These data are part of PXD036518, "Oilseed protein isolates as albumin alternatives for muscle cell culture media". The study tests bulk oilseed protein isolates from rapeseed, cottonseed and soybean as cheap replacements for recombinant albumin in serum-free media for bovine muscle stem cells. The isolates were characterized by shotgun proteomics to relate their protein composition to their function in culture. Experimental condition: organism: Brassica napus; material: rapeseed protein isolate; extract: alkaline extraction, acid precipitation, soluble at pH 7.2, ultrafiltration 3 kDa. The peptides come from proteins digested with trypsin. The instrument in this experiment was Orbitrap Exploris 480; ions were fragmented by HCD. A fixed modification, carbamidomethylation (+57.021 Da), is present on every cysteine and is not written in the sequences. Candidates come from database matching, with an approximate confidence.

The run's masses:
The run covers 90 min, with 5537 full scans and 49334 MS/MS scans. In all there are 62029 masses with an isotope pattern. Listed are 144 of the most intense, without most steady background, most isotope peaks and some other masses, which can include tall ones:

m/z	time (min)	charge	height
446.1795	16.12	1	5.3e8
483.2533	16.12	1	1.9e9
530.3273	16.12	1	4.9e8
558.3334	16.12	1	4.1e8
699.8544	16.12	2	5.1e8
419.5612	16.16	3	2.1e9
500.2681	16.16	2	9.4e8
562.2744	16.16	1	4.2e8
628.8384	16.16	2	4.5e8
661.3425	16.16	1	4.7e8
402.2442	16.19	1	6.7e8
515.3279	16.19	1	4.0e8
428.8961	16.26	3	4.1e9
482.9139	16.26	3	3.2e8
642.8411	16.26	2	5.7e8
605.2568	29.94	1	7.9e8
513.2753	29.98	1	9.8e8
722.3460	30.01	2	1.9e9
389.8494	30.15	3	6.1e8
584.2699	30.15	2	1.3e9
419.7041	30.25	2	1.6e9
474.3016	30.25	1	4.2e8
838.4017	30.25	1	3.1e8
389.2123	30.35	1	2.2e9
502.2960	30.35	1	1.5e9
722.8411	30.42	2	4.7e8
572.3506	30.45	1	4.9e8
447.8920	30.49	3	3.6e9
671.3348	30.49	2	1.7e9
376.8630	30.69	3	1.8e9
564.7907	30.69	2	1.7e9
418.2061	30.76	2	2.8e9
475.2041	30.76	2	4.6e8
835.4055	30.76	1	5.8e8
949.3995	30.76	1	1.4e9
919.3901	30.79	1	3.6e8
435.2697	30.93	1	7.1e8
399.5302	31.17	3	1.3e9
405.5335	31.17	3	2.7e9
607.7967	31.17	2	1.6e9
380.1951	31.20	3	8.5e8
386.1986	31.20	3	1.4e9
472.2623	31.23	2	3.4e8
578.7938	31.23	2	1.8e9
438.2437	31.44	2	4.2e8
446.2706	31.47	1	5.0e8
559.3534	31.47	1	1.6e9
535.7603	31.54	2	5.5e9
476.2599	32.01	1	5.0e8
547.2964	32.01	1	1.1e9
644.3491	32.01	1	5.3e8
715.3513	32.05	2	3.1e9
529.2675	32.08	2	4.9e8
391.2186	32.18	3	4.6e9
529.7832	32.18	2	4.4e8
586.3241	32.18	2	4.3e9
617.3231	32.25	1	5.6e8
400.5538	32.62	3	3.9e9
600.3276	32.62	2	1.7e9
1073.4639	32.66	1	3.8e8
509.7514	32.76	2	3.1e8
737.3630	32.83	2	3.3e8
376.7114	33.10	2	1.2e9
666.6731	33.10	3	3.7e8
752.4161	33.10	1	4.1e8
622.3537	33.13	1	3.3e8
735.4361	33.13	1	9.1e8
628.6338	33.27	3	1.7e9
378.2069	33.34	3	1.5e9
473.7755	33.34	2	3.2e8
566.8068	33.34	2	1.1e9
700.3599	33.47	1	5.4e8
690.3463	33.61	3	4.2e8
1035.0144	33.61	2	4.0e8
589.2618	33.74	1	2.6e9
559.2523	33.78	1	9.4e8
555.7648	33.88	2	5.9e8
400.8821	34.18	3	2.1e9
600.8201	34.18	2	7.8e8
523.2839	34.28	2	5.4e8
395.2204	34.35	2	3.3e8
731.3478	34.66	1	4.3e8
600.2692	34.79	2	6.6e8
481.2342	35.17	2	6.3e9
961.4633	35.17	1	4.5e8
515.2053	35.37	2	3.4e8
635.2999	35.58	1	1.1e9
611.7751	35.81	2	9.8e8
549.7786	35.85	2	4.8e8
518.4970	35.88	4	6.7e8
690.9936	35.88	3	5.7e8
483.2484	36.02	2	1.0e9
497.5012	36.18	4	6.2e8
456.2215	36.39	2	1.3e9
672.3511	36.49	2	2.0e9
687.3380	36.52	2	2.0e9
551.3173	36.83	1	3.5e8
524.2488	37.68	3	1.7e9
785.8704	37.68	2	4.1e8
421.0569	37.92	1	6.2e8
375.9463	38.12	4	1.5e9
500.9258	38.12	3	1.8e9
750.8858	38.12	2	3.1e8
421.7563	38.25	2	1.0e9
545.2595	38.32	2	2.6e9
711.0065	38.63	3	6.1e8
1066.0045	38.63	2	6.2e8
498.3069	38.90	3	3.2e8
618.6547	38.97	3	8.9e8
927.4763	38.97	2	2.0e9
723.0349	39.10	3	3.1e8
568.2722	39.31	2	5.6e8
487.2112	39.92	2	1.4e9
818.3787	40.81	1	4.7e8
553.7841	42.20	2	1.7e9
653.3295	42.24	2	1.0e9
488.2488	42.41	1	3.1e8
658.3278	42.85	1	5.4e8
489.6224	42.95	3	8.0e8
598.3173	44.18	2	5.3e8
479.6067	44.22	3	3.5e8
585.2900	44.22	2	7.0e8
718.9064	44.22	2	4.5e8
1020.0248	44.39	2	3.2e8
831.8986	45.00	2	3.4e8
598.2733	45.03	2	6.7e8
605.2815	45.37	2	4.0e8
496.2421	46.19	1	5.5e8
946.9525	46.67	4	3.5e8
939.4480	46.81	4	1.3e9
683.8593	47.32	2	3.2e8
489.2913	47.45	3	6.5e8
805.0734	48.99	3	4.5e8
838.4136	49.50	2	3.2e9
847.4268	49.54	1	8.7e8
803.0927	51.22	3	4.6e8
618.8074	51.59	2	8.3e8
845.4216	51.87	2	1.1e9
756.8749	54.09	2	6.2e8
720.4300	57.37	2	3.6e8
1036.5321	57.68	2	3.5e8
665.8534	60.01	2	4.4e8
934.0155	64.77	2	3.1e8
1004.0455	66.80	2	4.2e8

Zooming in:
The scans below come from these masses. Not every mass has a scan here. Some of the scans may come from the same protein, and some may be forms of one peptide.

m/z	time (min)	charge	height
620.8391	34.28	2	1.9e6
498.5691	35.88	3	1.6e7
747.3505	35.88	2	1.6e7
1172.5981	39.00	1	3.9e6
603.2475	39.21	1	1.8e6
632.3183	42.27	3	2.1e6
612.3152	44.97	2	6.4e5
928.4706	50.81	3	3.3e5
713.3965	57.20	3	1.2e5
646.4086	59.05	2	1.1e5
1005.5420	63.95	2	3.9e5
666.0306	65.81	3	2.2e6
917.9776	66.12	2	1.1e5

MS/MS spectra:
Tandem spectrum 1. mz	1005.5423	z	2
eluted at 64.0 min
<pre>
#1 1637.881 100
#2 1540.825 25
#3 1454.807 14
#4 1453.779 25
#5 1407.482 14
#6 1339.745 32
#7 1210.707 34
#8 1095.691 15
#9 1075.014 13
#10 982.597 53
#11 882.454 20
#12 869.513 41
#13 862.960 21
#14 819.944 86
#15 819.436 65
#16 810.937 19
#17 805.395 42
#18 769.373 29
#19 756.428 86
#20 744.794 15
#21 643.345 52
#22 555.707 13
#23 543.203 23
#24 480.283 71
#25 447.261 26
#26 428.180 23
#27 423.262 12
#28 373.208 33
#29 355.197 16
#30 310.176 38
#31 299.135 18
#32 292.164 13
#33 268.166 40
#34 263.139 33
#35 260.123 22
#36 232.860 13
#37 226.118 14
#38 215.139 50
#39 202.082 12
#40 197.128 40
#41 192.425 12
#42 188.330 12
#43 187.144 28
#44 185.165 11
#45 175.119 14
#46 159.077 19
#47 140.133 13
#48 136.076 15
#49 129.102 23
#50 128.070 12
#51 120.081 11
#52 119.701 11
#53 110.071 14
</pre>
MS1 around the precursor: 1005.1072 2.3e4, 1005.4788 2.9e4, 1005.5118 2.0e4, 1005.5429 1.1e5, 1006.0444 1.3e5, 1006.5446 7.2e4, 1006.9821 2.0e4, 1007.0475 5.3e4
Best match: LTASPSNEDLLILYGLYK
How sure: 0.99
Assigned peaks:
y2: 310.176
y3: 423.262
y4: 480.283
y5: 643.345
y6: 756.428
y7: 869.513
y8: 982.597
y9: 1095.691
y10: 1210.707
y11: 1339.745
y12: 1453.779
y13: 1540.825
y14: 1637.881
y14++: 819.436
y15++: 862.960
b2: 215.139
b4: 373.208
y1-H2O: 129.102
y2-H2O: 292.164
y14-NH3++: 810.937
b2-H2O: 197.128
b3-H2O: 268.166
b4-H2O: 355.197
a2: 187.144
int(AS): 159.077
int(SN): 202.082
int(TAS): 260.123
int(PSN): 299.135
int(PSNE): 428.180
int(ILYG): 447.261
int(PSNED): 543.203
Y immonium: 136.076
y14++ M+1: 819.944

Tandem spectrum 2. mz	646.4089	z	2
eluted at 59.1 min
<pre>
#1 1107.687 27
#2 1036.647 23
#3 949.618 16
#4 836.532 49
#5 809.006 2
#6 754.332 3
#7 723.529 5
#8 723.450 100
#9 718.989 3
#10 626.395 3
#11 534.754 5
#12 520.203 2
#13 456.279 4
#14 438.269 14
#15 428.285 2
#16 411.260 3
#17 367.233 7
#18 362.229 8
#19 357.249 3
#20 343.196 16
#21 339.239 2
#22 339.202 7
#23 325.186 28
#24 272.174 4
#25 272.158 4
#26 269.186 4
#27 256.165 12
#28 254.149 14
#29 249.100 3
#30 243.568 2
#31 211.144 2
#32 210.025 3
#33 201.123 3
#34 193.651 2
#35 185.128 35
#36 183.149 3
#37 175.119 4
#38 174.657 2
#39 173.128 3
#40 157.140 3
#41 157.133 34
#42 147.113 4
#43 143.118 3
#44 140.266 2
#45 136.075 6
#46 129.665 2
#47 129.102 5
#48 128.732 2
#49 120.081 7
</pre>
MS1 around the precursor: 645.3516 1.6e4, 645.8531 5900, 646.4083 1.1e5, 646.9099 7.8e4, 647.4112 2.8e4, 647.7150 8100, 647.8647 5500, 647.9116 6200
Best match: AIASIIPLQIPR
How sure: 0.99
Assigned peaks:
y1: 175.119
y2: 272.174
y5: 626.395
y6: 723.450
y6++: 362.229
y7: 836.532
y8: 949.618
y9: 1036.647
y10: 1107.687
b2: 185.128
b3: 256.165
b4: 343.196
b5: 456.279
b4-H2O: 325.186
b5-H2O: 438.269
a2: 157.133
a5: 428.285
int(SI-CO): 173.128
int(IP-CO): 183.149
int(SI): 201.123
int(IP): 211.144
int(IAS-H2O): 254.149
int(IAS): 272.158
int(PLQ): 339.202
int(SIIP): 411.260

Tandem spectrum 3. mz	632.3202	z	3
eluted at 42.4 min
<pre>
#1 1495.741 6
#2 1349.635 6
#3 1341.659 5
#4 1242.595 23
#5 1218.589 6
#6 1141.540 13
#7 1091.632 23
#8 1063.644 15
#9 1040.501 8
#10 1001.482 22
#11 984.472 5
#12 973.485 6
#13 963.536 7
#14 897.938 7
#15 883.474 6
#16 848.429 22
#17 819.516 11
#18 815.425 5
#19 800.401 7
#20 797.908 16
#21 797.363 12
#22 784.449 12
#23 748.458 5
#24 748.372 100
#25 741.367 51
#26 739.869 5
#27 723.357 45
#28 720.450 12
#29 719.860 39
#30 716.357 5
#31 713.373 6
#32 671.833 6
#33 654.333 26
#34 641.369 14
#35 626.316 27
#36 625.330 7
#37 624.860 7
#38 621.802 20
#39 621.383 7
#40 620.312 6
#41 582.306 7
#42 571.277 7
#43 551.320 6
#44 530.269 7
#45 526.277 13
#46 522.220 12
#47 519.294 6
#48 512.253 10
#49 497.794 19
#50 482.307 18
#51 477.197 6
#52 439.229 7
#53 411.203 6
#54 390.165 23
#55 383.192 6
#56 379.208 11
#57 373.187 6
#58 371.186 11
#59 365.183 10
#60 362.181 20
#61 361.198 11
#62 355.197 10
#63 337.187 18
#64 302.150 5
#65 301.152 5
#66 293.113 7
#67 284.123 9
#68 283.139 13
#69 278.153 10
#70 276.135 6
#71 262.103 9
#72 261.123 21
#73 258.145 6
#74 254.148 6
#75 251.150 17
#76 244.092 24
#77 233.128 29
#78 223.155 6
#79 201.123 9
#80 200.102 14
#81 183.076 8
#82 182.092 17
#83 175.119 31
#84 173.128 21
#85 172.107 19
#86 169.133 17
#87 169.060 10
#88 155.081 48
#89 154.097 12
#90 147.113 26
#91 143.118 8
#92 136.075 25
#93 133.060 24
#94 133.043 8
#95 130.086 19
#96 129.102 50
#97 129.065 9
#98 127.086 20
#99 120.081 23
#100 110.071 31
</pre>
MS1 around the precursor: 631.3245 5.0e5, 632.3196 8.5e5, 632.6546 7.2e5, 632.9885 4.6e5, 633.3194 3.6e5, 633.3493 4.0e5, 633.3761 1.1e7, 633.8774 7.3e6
Best match: QATVGPVTTSRPGMFSMK
How sure: 0.99
Assigned peaks:
y1: 147.113
y2: 278.153
y3: 365.183
y4: 512.253
y7: 797.363
y9: 1040.501
y10: 1141.540
y10++: 571.277
y11: 1242.595
y11++: 621.802
y12: 1341.659
y13++: 719.860
y14: 1495.741
y14++: 748.372
y15++: 797.908
y16++: 848.429
b2: 200.102
b3: 301.152
y1-H2O: 129.102
y1-NH3: 130.086
y2-NH3: 261.123
b2-H2O: 182.092
b2-NH3: 183.076
b3-H2O: 283.139
b3-NH3: 284.123
b4-NH3: 383.192
b5-H2O: 439.229
b16-H2O++: 800.401
a2: 172.107
precursor-H2O+++: 626.316
int(VGP): 254.148
int(TVG): 258.145
int(TVGP): 355.197
F immonium: 120.081

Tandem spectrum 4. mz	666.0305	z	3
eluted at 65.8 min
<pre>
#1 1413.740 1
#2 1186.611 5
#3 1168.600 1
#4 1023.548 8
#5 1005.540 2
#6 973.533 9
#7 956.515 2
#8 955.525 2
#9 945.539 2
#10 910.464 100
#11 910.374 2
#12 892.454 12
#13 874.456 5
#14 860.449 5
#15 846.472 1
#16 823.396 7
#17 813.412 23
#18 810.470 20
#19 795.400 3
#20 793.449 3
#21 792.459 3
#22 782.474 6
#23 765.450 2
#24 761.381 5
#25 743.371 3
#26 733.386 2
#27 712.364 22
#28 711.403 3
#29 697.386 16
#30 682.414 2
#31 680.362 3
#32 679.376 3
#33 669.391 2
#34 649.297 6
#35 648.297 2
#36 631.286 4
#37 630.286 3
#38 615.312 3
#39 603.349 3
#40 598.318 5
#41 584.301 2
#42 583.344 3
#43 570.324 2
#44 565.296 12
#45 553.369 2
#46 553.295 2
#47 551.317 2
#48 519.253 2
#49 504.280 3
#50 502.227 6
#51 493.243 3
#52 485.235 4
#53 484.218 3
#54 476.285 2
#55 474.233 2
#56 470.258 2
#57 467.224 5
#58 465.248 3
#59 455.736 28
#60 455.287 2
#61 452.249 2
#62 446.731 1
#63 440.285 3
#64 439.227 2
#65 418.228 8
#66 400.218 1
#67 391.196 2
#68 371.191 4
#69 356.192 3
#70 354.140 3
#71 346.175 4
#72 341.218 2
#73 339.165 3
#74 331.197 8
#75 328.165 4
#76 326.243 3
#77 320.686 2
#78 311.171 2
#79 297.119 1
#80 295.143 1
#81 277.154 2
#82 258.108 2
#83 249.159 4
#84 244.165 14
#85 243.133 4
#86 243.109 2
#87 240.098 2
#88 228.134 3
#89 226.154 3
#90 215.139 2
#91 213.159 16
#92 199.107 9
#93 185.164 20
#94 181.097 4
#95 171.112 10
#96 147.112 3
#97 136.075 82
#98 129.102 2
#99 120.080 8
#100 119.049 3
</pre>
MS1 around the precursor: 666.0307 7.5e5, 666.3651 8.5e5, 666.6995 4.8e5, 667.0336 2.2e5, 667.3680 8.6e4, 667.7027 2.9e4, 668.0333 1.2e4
Best match: RLVEADELKMEIIPNPK selected as M+1
How sure: 0.40
Lower-ranked matches: LVIEQGGLYLPTFFSSPK (confidence 0.15); RLVEADELKMEIIPN[+0.9840]PK (confidence 0.10); VIIEQGGLYLPTFFSSPK (confidence 0.05)
Assigned peaks under the best match:
y1: 147.112
y2: 244.165
y4++: 228.134
y6++: 341.218
y7: 810.470
b7: 813.412
y1-H2O: 129.102
y2-H2O: 226.154
y5-NH3: 551.317
y7-H2O: 792.459
y7-NH3: 793.449
b7-H2O: 795.400
b10-NH3: 1168.600

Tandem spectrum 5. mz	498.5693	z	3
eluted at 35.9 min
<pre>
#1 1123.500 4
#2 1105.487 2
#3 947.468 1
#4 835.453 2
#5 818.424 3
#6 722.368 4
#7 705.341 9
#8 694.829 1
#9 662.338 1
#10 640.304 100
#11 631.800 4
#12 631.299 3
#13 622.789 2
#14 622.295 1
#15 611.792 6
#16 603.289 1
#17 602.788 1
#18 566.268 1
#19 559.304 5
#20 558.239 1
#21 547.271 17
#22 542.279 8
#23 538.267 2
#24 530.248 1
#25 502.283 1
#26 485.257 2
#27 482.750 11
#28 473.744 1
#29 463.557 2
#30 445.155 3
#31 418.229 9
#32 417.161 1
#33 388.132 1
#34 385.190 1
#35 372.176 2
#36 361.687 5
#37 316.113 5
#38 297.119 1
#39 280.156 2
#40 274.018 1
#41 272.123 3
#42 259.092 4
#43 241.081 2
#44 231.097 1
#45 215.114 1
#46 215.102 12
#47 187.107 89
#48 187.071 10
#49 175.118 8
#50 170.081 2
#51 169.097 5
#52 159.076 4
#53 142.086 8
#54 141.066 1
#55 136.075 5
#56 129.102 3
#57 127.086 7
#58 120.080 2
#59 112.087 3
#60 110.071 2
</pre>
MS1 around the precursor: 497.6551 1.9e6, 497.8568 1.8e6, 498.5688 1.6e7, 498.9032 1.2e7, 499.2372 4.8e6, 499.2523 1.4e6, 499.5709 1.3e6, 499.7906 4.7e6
Best match: DVGEEELYGGGGRR
How sure: 0.75
Assigned peaks:
y1: 175.118
y5: 502.283
y6: 559.304
y6++: 280.156
y7: 722.368
y7++: 361.687
y8: 835.453
y8++: 418.229
y9++: 482.750
y10++: 547.271
y11++: 611.792
y12++: 640.304
b2: 215.102
b3: 272.123
y5-NH3: 485.257
y6-NH3: 542.279
y7-NH3: 705.341
y8-NH3: 818.424
y9-NH3: 947.468
y9-H2O++: 473.744
y10-H2O++: 538.267
y11-H2O++: 602.788
y12-H2O++: 631.299
a2: 187.107
int(GE-CO): 159.076
int(GE): 187.071
int(EE-CO): 231.097
int(EE-H2O): 241.081
int(EE): 259.092
int(GEE): 316.113
int(EEL): 372.176
int(EEE): 388.132
int(GEEE): 445.155
R-NH3 immonium: 112.087
Y immonium: 136.075
y11-H2O++ M+1: 603.289
y12-H2O++ M+1: 631.800

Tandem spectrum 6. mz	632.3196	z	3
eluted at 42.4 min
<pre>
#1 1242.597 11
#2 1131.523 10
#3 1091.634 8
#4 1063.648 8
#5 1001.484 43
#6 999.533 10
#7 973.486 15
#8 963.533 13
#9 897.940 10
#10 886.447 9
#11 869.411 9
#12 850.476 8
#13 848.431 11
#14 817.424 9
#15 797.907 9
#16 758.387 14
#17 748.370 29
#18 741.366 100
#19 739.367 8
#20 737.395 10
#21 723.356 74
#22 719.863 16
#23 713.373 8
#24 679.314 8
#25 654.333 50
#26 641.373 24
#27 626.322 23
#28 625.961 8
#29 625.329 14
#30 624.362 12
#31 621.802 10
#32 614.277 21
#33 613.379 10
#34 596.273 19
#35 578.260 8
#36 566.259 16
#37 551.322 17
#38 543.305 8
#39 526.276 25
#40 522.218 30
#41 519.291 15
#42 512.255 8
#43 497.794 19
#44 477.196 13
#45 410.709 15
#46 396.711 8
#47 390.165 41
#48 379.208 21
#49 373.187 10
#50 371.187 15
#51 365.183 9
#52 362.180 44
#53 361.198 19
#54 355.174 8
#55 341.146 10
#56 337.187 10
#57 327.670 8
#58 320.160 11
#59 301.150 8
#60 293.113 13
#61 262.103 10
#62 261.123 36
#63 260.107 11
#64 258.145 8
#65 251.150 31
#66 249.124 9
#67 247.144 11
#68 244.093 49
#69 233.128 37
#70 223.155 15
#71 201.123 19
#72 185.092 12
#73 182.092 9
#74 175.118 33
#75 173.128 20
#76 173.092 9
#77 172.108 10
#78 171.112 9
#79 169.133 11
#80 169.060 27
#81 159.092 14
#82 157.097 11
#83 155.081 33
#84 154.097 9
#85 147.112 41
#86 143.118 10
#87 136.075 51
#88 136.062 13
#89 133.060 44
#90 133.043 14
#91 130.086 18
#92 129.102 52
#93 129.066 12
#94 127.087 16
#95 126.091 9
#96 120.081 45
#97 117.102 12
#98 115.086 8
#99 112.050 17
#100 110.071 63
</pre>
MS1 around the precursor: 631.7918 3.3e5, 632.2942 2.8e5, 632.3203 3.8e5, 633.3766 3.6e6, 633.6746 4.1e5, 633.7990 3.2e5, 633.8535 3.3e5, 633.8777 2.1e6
The same precursor as scan 3 and at about the same time. Recurring here: that scan's y3, y4, y11, y11++, y13++, y14++, y15++ and y16++.
Best match: QATVGPVTTSRPGMFSMK
How sure: 0.90
Assigned peaks:
y1: 147.112
y3: 365.183
y4: 512.255
y11: 1242.597
y11++: 621.802
y13++: 719.863
y14++: 748.370
y15++: 797.907
y16++: 848.431
b3: 301.150
y1-H2O: 129.102
y1-NH3: 130.086
y2-NH3: 261.123
y14-H2O++: 739.367
b2-H2O: 182.092
a2: 172.108
precursor-H2O+++: 626.322
F immonium: 120.081

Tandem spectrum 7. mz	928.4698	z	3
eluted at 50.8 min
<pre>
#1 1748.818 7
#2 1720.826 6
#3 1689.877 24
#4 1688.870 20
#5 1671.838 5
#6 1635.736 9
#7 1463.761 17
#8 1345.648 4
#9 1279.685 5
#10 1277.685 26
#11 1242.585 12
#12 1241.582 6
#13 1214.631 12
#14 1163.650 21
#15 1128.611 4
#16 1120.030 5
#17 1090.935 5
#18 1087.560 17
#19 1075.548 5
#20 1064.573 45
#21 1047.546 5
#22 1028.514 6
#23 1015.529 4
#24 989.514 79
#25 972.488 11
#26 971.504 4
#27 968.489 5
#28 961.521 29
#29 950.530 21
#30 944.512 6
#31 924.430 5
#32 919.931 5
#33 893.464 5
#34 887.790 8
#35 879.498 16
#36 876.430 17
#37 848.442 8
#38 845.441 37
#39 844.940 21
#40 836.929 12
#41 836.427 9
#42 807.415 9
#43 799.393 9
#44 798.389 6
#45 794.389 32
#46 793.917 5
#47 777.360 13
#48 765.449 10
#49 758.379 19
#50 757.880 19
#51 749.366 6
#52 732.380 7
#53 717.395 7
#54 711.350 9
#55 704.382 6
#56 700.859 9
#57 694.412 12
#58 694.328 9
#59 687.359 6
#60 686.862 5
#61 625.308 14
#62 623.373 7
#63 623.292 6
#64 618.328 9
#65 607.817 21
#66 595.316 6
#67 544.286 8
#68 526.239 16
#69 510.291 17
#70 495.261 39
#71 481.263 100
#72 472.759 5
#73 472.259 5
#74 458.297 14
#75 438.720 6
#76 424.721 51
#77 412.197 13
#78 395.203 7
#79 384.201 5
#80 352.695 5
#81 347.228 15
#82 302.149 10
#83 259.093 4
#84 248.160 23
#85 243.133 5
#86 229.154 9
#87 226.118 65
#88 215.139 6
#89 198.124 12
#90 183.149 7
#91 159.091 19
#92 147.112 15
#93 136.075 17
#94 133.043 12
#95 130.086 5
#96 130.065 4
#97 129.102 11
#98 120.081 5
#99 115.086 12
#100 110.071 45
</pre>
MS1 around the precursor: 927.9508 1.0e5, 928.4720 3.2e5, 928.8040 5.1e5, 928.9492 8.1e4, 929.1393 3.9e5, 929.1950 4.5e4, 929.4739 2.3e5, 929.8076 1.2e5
Best match: no peptide assigned

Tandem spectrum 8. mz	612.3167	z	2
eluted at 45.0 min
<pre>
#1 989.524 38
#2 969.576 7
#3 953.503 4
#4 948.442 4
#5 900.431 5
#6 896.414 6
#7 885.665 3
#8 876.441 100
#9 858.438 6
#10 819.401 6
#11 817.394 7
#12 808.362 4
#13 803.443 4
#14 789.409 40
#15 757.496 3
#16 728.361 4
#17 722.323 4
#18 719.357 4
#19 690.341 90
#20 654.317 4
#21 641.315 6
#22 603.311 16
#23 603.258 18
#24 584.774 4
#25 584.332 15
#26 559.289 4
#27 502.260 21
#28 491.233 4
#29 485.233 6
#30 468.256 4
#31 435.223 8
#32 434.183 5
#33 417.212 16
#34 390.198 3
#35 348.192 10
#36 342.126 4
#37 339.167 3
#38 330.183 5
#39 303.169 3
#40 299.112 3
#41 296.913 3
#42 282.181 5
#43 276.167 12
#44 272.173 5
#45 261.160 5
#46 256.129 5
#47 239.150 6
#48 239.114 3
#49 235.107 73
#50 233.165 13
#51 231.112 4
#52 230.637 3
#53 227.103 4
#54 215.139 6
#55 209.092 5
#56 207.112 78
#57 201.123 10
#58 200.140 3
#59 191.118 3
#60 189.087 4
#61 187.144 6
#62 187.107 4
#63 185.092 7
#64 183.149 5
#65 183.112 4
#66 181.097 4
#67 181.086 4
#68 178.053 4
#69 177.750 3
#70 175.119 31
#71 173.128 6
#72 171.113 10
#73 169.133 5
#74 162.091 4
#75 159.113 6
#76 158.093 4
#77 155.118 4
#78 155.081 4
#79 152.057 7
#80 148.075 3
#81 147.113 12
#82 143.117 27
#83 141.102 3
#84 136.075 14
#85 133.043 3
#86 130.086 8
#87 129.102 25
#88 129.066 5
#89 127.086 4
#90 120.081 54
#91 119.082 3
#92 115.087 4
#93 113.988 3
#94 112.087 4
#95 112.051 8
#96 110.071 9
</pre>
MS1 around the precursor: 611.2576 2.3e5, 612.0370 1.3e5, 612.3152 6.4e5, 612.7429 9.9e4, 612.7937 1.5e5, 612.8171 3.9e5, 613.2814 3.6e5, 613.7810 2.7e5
Best match: SFLSVSTPETR
How sure: 0.99
Assigned peaks:
y1: 175.119
y2: 276.167
y4: 502.260
y5: 603.311
y6: 690.341
y7: 789.409
y8: 876.441
y9: 989.524
b2: 235.107
b3: 348.192
b4: 435.223
y1-NH3: 158.093
y4-NH3: 485.233
y8-H2O: 858.438
b3-H2O: 330.183
b4-H2O: 417.212
a2: 207.112
int(SV-CO): 159.113
int(LS-CO): 173.128
int(LS-H2O): 183.112
int(SV): 187.107
int(ST): 189.087
int(LS): 201.123
int(PE-H2O): 209.092
int(PE): 227.103
int(FL-CO): 233.165
int(FL): 261.160
R-NH3 immonium: 112.087
F immonium: 120.081

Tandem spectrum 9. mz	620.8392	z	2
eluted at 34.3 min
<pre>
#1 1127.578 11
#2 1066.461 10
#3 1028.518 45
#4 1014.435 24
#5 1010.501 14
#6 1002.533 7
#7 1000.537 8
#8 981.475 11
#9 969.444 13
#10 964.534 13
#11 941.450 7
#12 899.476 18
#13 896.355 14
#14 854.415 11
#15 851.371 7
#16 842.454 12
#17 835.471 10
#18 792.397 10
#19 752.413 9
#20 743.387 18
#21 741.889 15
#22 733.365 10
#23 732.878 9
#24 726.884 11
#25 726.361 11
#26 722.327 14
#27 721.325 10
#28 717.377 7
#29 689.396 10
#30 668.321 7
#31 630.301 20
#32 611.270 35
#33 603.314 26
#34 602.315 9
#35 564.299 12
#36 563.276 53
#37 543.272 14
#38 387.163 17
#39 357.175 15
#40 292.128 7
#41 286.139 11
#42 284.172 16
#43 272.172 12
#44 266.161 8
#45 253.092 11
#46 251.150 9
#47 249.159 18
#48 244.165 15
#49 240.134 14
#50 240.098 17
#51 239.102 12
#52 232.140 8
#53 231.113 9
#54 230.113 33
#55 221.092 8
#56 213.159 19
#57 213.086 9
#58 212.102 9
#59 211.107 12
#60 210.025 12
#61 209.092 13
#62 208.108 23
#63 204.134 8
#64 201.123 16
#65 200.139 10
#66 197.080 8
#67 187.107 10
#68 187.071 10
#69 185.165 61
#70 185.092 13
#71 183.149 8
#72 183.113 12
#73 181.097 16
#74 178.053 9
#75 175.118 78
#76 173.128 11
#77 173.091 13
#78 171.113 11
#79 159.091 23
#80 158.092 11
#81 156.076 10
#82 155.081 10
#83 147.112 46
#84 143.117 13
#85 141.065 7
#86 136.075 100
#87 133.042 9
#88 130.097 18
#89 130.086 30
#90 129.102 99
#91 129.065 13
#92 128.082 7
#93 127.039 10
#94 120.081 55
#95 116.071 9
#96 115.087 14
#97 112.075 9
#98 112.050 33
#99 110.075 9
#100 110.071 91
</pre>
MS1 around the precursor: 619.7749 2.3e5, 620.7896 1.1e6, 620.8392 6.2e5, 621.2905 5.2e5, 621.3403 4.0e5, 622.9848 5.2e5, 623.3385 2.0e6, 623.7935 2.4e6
Best match: IVEGVISHQMK
How sure: 0.98
Assigned peaks:
y1: 147.112
y4: 543.272
y5: 630.301
y6: 743.387
y7: 842.454
y8: 899.476
y9: 1028.518
y10: 1127.578
y10++: 564.299
b2: 213.159
b8: 835.471
y1-H2O: 129.102
y1-NH3: 130.086
y6-NH3: 726.361
y9-H2O: 1010.501
a2: 185.165
int(VEG): 286.139
H immonium: 110.071

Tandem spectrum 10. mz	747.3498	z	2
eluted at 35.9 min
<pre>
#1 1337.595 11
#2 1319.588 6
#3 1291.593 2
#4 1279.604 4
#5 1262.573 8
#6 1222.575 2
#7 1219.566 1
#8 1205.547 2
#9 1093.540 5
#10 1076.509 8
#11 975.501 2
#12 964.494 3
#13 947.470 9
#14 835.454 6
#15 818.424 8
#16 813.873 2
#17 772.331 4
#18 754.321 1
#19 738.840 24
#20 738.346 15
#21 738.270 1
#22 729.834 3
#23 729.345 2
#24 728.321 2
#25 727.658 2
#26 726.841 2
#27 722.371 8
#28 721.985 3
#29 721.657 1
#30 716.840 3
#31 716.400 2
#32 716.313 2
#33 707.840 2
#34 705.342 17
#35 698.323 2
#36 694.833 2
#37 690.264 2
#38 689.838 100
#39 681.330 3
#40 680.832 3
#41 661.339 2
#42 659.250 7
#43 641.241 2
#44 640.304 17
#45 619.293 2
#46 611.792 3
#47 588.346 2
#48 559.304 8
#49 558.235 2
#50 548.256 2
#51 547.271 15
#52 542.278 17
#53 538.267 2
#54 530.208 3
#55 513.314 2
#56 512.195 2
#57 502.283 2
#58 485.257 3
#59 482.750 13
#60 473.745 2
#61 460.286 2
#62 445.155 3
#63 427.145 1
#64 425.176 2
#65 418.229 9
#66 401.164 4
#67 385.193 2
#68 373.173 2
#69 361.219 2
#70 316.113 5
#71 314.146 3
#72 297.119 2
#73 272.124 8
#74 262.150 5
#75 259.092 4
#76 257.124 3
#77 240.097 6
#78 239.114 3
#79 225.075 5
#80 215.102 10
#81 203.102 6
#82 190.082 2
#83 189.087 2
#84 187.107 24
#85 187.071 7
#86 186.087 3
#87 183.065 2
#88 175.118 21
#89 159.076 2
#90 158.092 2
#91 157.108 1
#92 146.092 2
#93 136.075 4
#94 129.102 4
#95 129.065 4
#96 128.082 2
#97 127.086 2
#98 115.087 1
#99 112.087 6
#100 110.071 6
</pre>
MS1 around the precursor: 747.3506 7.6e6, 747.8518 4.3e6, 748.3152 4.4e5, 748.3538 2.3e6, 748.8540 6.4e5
Best match: DVGEEELYGGGGRR
How sure: 0.75
Assigned peaks:
y1: 175.118
y5: 502.283
y6: 559.304
y7: 722.371
y8: 835.454
y8++: 418.229
y9: 964.494
y9++: 482.750
y10: 1093.540
y10++: 547.271
y11: 1222.575
y11++: 611.792
y12: 1279.604
y12++: 640.304
y13++: 689.838
b2: 215.102
b3: 272.124
b4: 401.164
b5: 530.208
b6: 659.250
b7: 772.331
b13: 1319.588
y1-H2O: 157.108
y1-NH3: 158.092
y5-NH3: 485.257
y6-NH3: 542.278
y7-NH3: 705.342
y8-NH3: 818.424
y9-NH3: 947.470
y9-H2O++: 473.745
y10-NH3: 1076.509
y10-H2O++: 538.267
y11-NH3: 1205.547
y12-NH3: 1262.573
y13-H2O++: 680.832
y13-NH3++: 681.330
b5-H2O: 512.195
b6-H2O: 641.241
b7-H2O: 754.321
a2: 187.107
a4: 373.173
a13: 1291.593
precursor-H2O++: 738.346
precursor-NH3++: 738.840
int(GE-CO): 159.076
int(GE): 187.071
int(EE): 259.092
int(GEE): 316.113
int(GEEE): 445.155
R-NH3 immonium: 112.087
Y immonium: 136.075

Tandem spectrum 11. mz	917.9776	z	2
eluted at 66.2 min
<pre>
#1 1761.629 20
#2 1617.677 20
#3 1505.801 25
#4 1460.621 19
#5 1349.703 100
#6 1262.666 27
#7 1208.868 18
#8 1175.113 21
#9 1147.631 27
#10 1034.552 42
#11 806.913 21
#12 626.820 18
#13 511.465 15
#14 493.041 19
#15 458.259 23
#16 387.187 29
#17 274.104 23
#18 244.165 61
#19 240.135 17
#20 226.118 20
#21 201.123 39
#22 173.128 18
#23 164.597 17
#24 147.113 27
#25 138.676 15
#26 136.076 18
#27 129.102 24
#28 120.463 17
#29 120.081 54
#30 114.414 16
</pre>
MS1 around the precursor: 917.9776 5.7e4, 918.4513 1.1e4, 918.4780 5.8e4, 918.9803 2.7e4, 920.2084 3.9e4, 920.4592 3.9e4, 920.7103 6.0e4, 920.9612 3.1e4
Best match: LSEGVSDLDSFLQSLPK
How sure: 0.99
Assigned peaks:
y1: 147.113
y2: 244.165
y9: 1034.552
y10: 1147.631
y11: 1262.666
y12: 1349.703
y14: 1505.801
b2: 201.123
b4: 387.187
y1-H2O: 129.102
a2: 173.128
int(SEG): 274.104
F immonium: 120.081

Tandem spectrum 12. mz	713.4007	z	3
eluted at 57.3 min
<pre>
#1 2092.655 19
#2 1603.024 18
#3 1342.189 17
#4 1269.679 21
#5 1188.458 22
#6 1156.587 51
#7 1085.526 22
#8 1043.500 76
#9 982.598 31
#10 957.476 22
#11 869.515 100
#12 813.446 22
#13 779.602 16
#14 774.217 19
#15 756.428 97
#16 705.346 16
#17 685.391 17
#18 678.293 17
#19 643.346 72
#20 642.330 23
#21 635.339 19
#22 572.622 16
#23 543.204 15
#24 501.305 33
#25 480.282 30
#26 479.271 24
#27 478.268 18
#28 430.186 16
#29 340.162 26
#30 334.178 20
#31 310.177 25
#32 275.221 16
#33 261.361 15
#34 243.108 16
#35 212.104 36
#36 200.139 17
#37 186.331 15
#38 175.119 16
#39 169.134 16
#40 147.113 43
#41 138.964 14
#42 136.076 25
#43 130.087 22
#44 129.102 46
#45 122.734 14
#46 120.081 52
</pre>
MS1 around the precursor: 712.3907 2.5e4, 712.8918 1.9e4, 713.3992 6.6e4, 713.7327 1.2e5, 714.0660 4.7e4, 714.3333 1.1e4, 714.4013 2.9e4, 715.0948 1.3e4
Against scan 1, this peptide measures about 128.11 Da heavier. The peaks in common include scan 1's y2, y4, y5, y6, y7 and y8. Moved by the same mass: that scan's b4 to 501.305 (b5 here).
Best match: KLTASPSNEDLLILYGLYK
How sure: 0.90
Assigned peaks:
y1: 147.113
y2: 310.177
y4: 480.282
y5: 643.346
y6: 756.428
y7: 869.515
y8: 982.598
b5: 501.305
b7: 685.391
b10: 1043.500
b11: 1156.587
b12: 1269.679
b12++: 635.339
y1-H2O: 129.102
y1-NH3: 130.087
int(LYG): 334.178
int(PSNED): 543.204
Y immonium: 136.076

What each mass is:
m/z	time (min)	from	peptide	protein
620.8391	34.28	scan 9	IVEGVISHQMK	Peptidase M24 domain-containing protein (A0ABQ8C6C2)
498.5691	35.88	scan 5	DVGEEELYGGGGRR (uncertain)	-
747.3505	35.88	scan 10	DVGEEELYGGGGRR (uncertain)	-
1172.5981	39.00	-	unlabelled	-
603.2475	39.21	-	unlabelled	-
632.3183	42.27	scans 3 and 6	QATVGPVTTSRPGMFSMK	Acyl-CoA-binding protein (Q39315)
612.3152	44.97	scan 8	SFLSVSTPETR	Peptidase M24 domain-containing protein (A0ABQ8C6C2)
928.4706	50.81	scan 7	unlabelled	-
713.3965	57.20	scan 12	KLTASPSNEDLLILYGLYK	Acyl-CoA-binding protein (Q39315)
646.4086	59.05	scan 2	AIASIIPLQIPR	BnaC05g02990D protein (A0A078FZ02)
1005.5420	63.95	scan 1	LTASPSNEDLLILYGLYK	Acyl-CoA-binding protein (Q39315)
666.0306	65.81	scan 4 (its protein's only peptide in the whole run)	RLVEADELKMEIIPNPK selected as M+1 (only a guess)	UTP--glucose-1-phosphate uridylyltransferase (A0ABM3AYC1), if the peptide is right (rests on one peptide)
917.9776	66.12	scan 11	LSEGVSDLDSFLQSLPK	BnaC05g02990D protein (A0A078FZ02)

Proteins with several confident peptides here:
- Scans 1, 3, 6 and 12: 3 peptides of Acyl-CoA-binding protein (Q39315). These scans cover residues 16-52 of its 92 residues.
- Scans 2 and 11: 2 peptides of BnaC05g02990D protein (BnaC05g02990D, A0A078FZ02). These scans cover residues 49-60 and 204-220 of its 504 residues.
- Scans 8 and 9: 2 peptides of Peptidase M24 domain-containing protein (HID58_035207, A0ABQ8C6C2). These scans cover residues 599-609 and 618-628 of its 810 residues.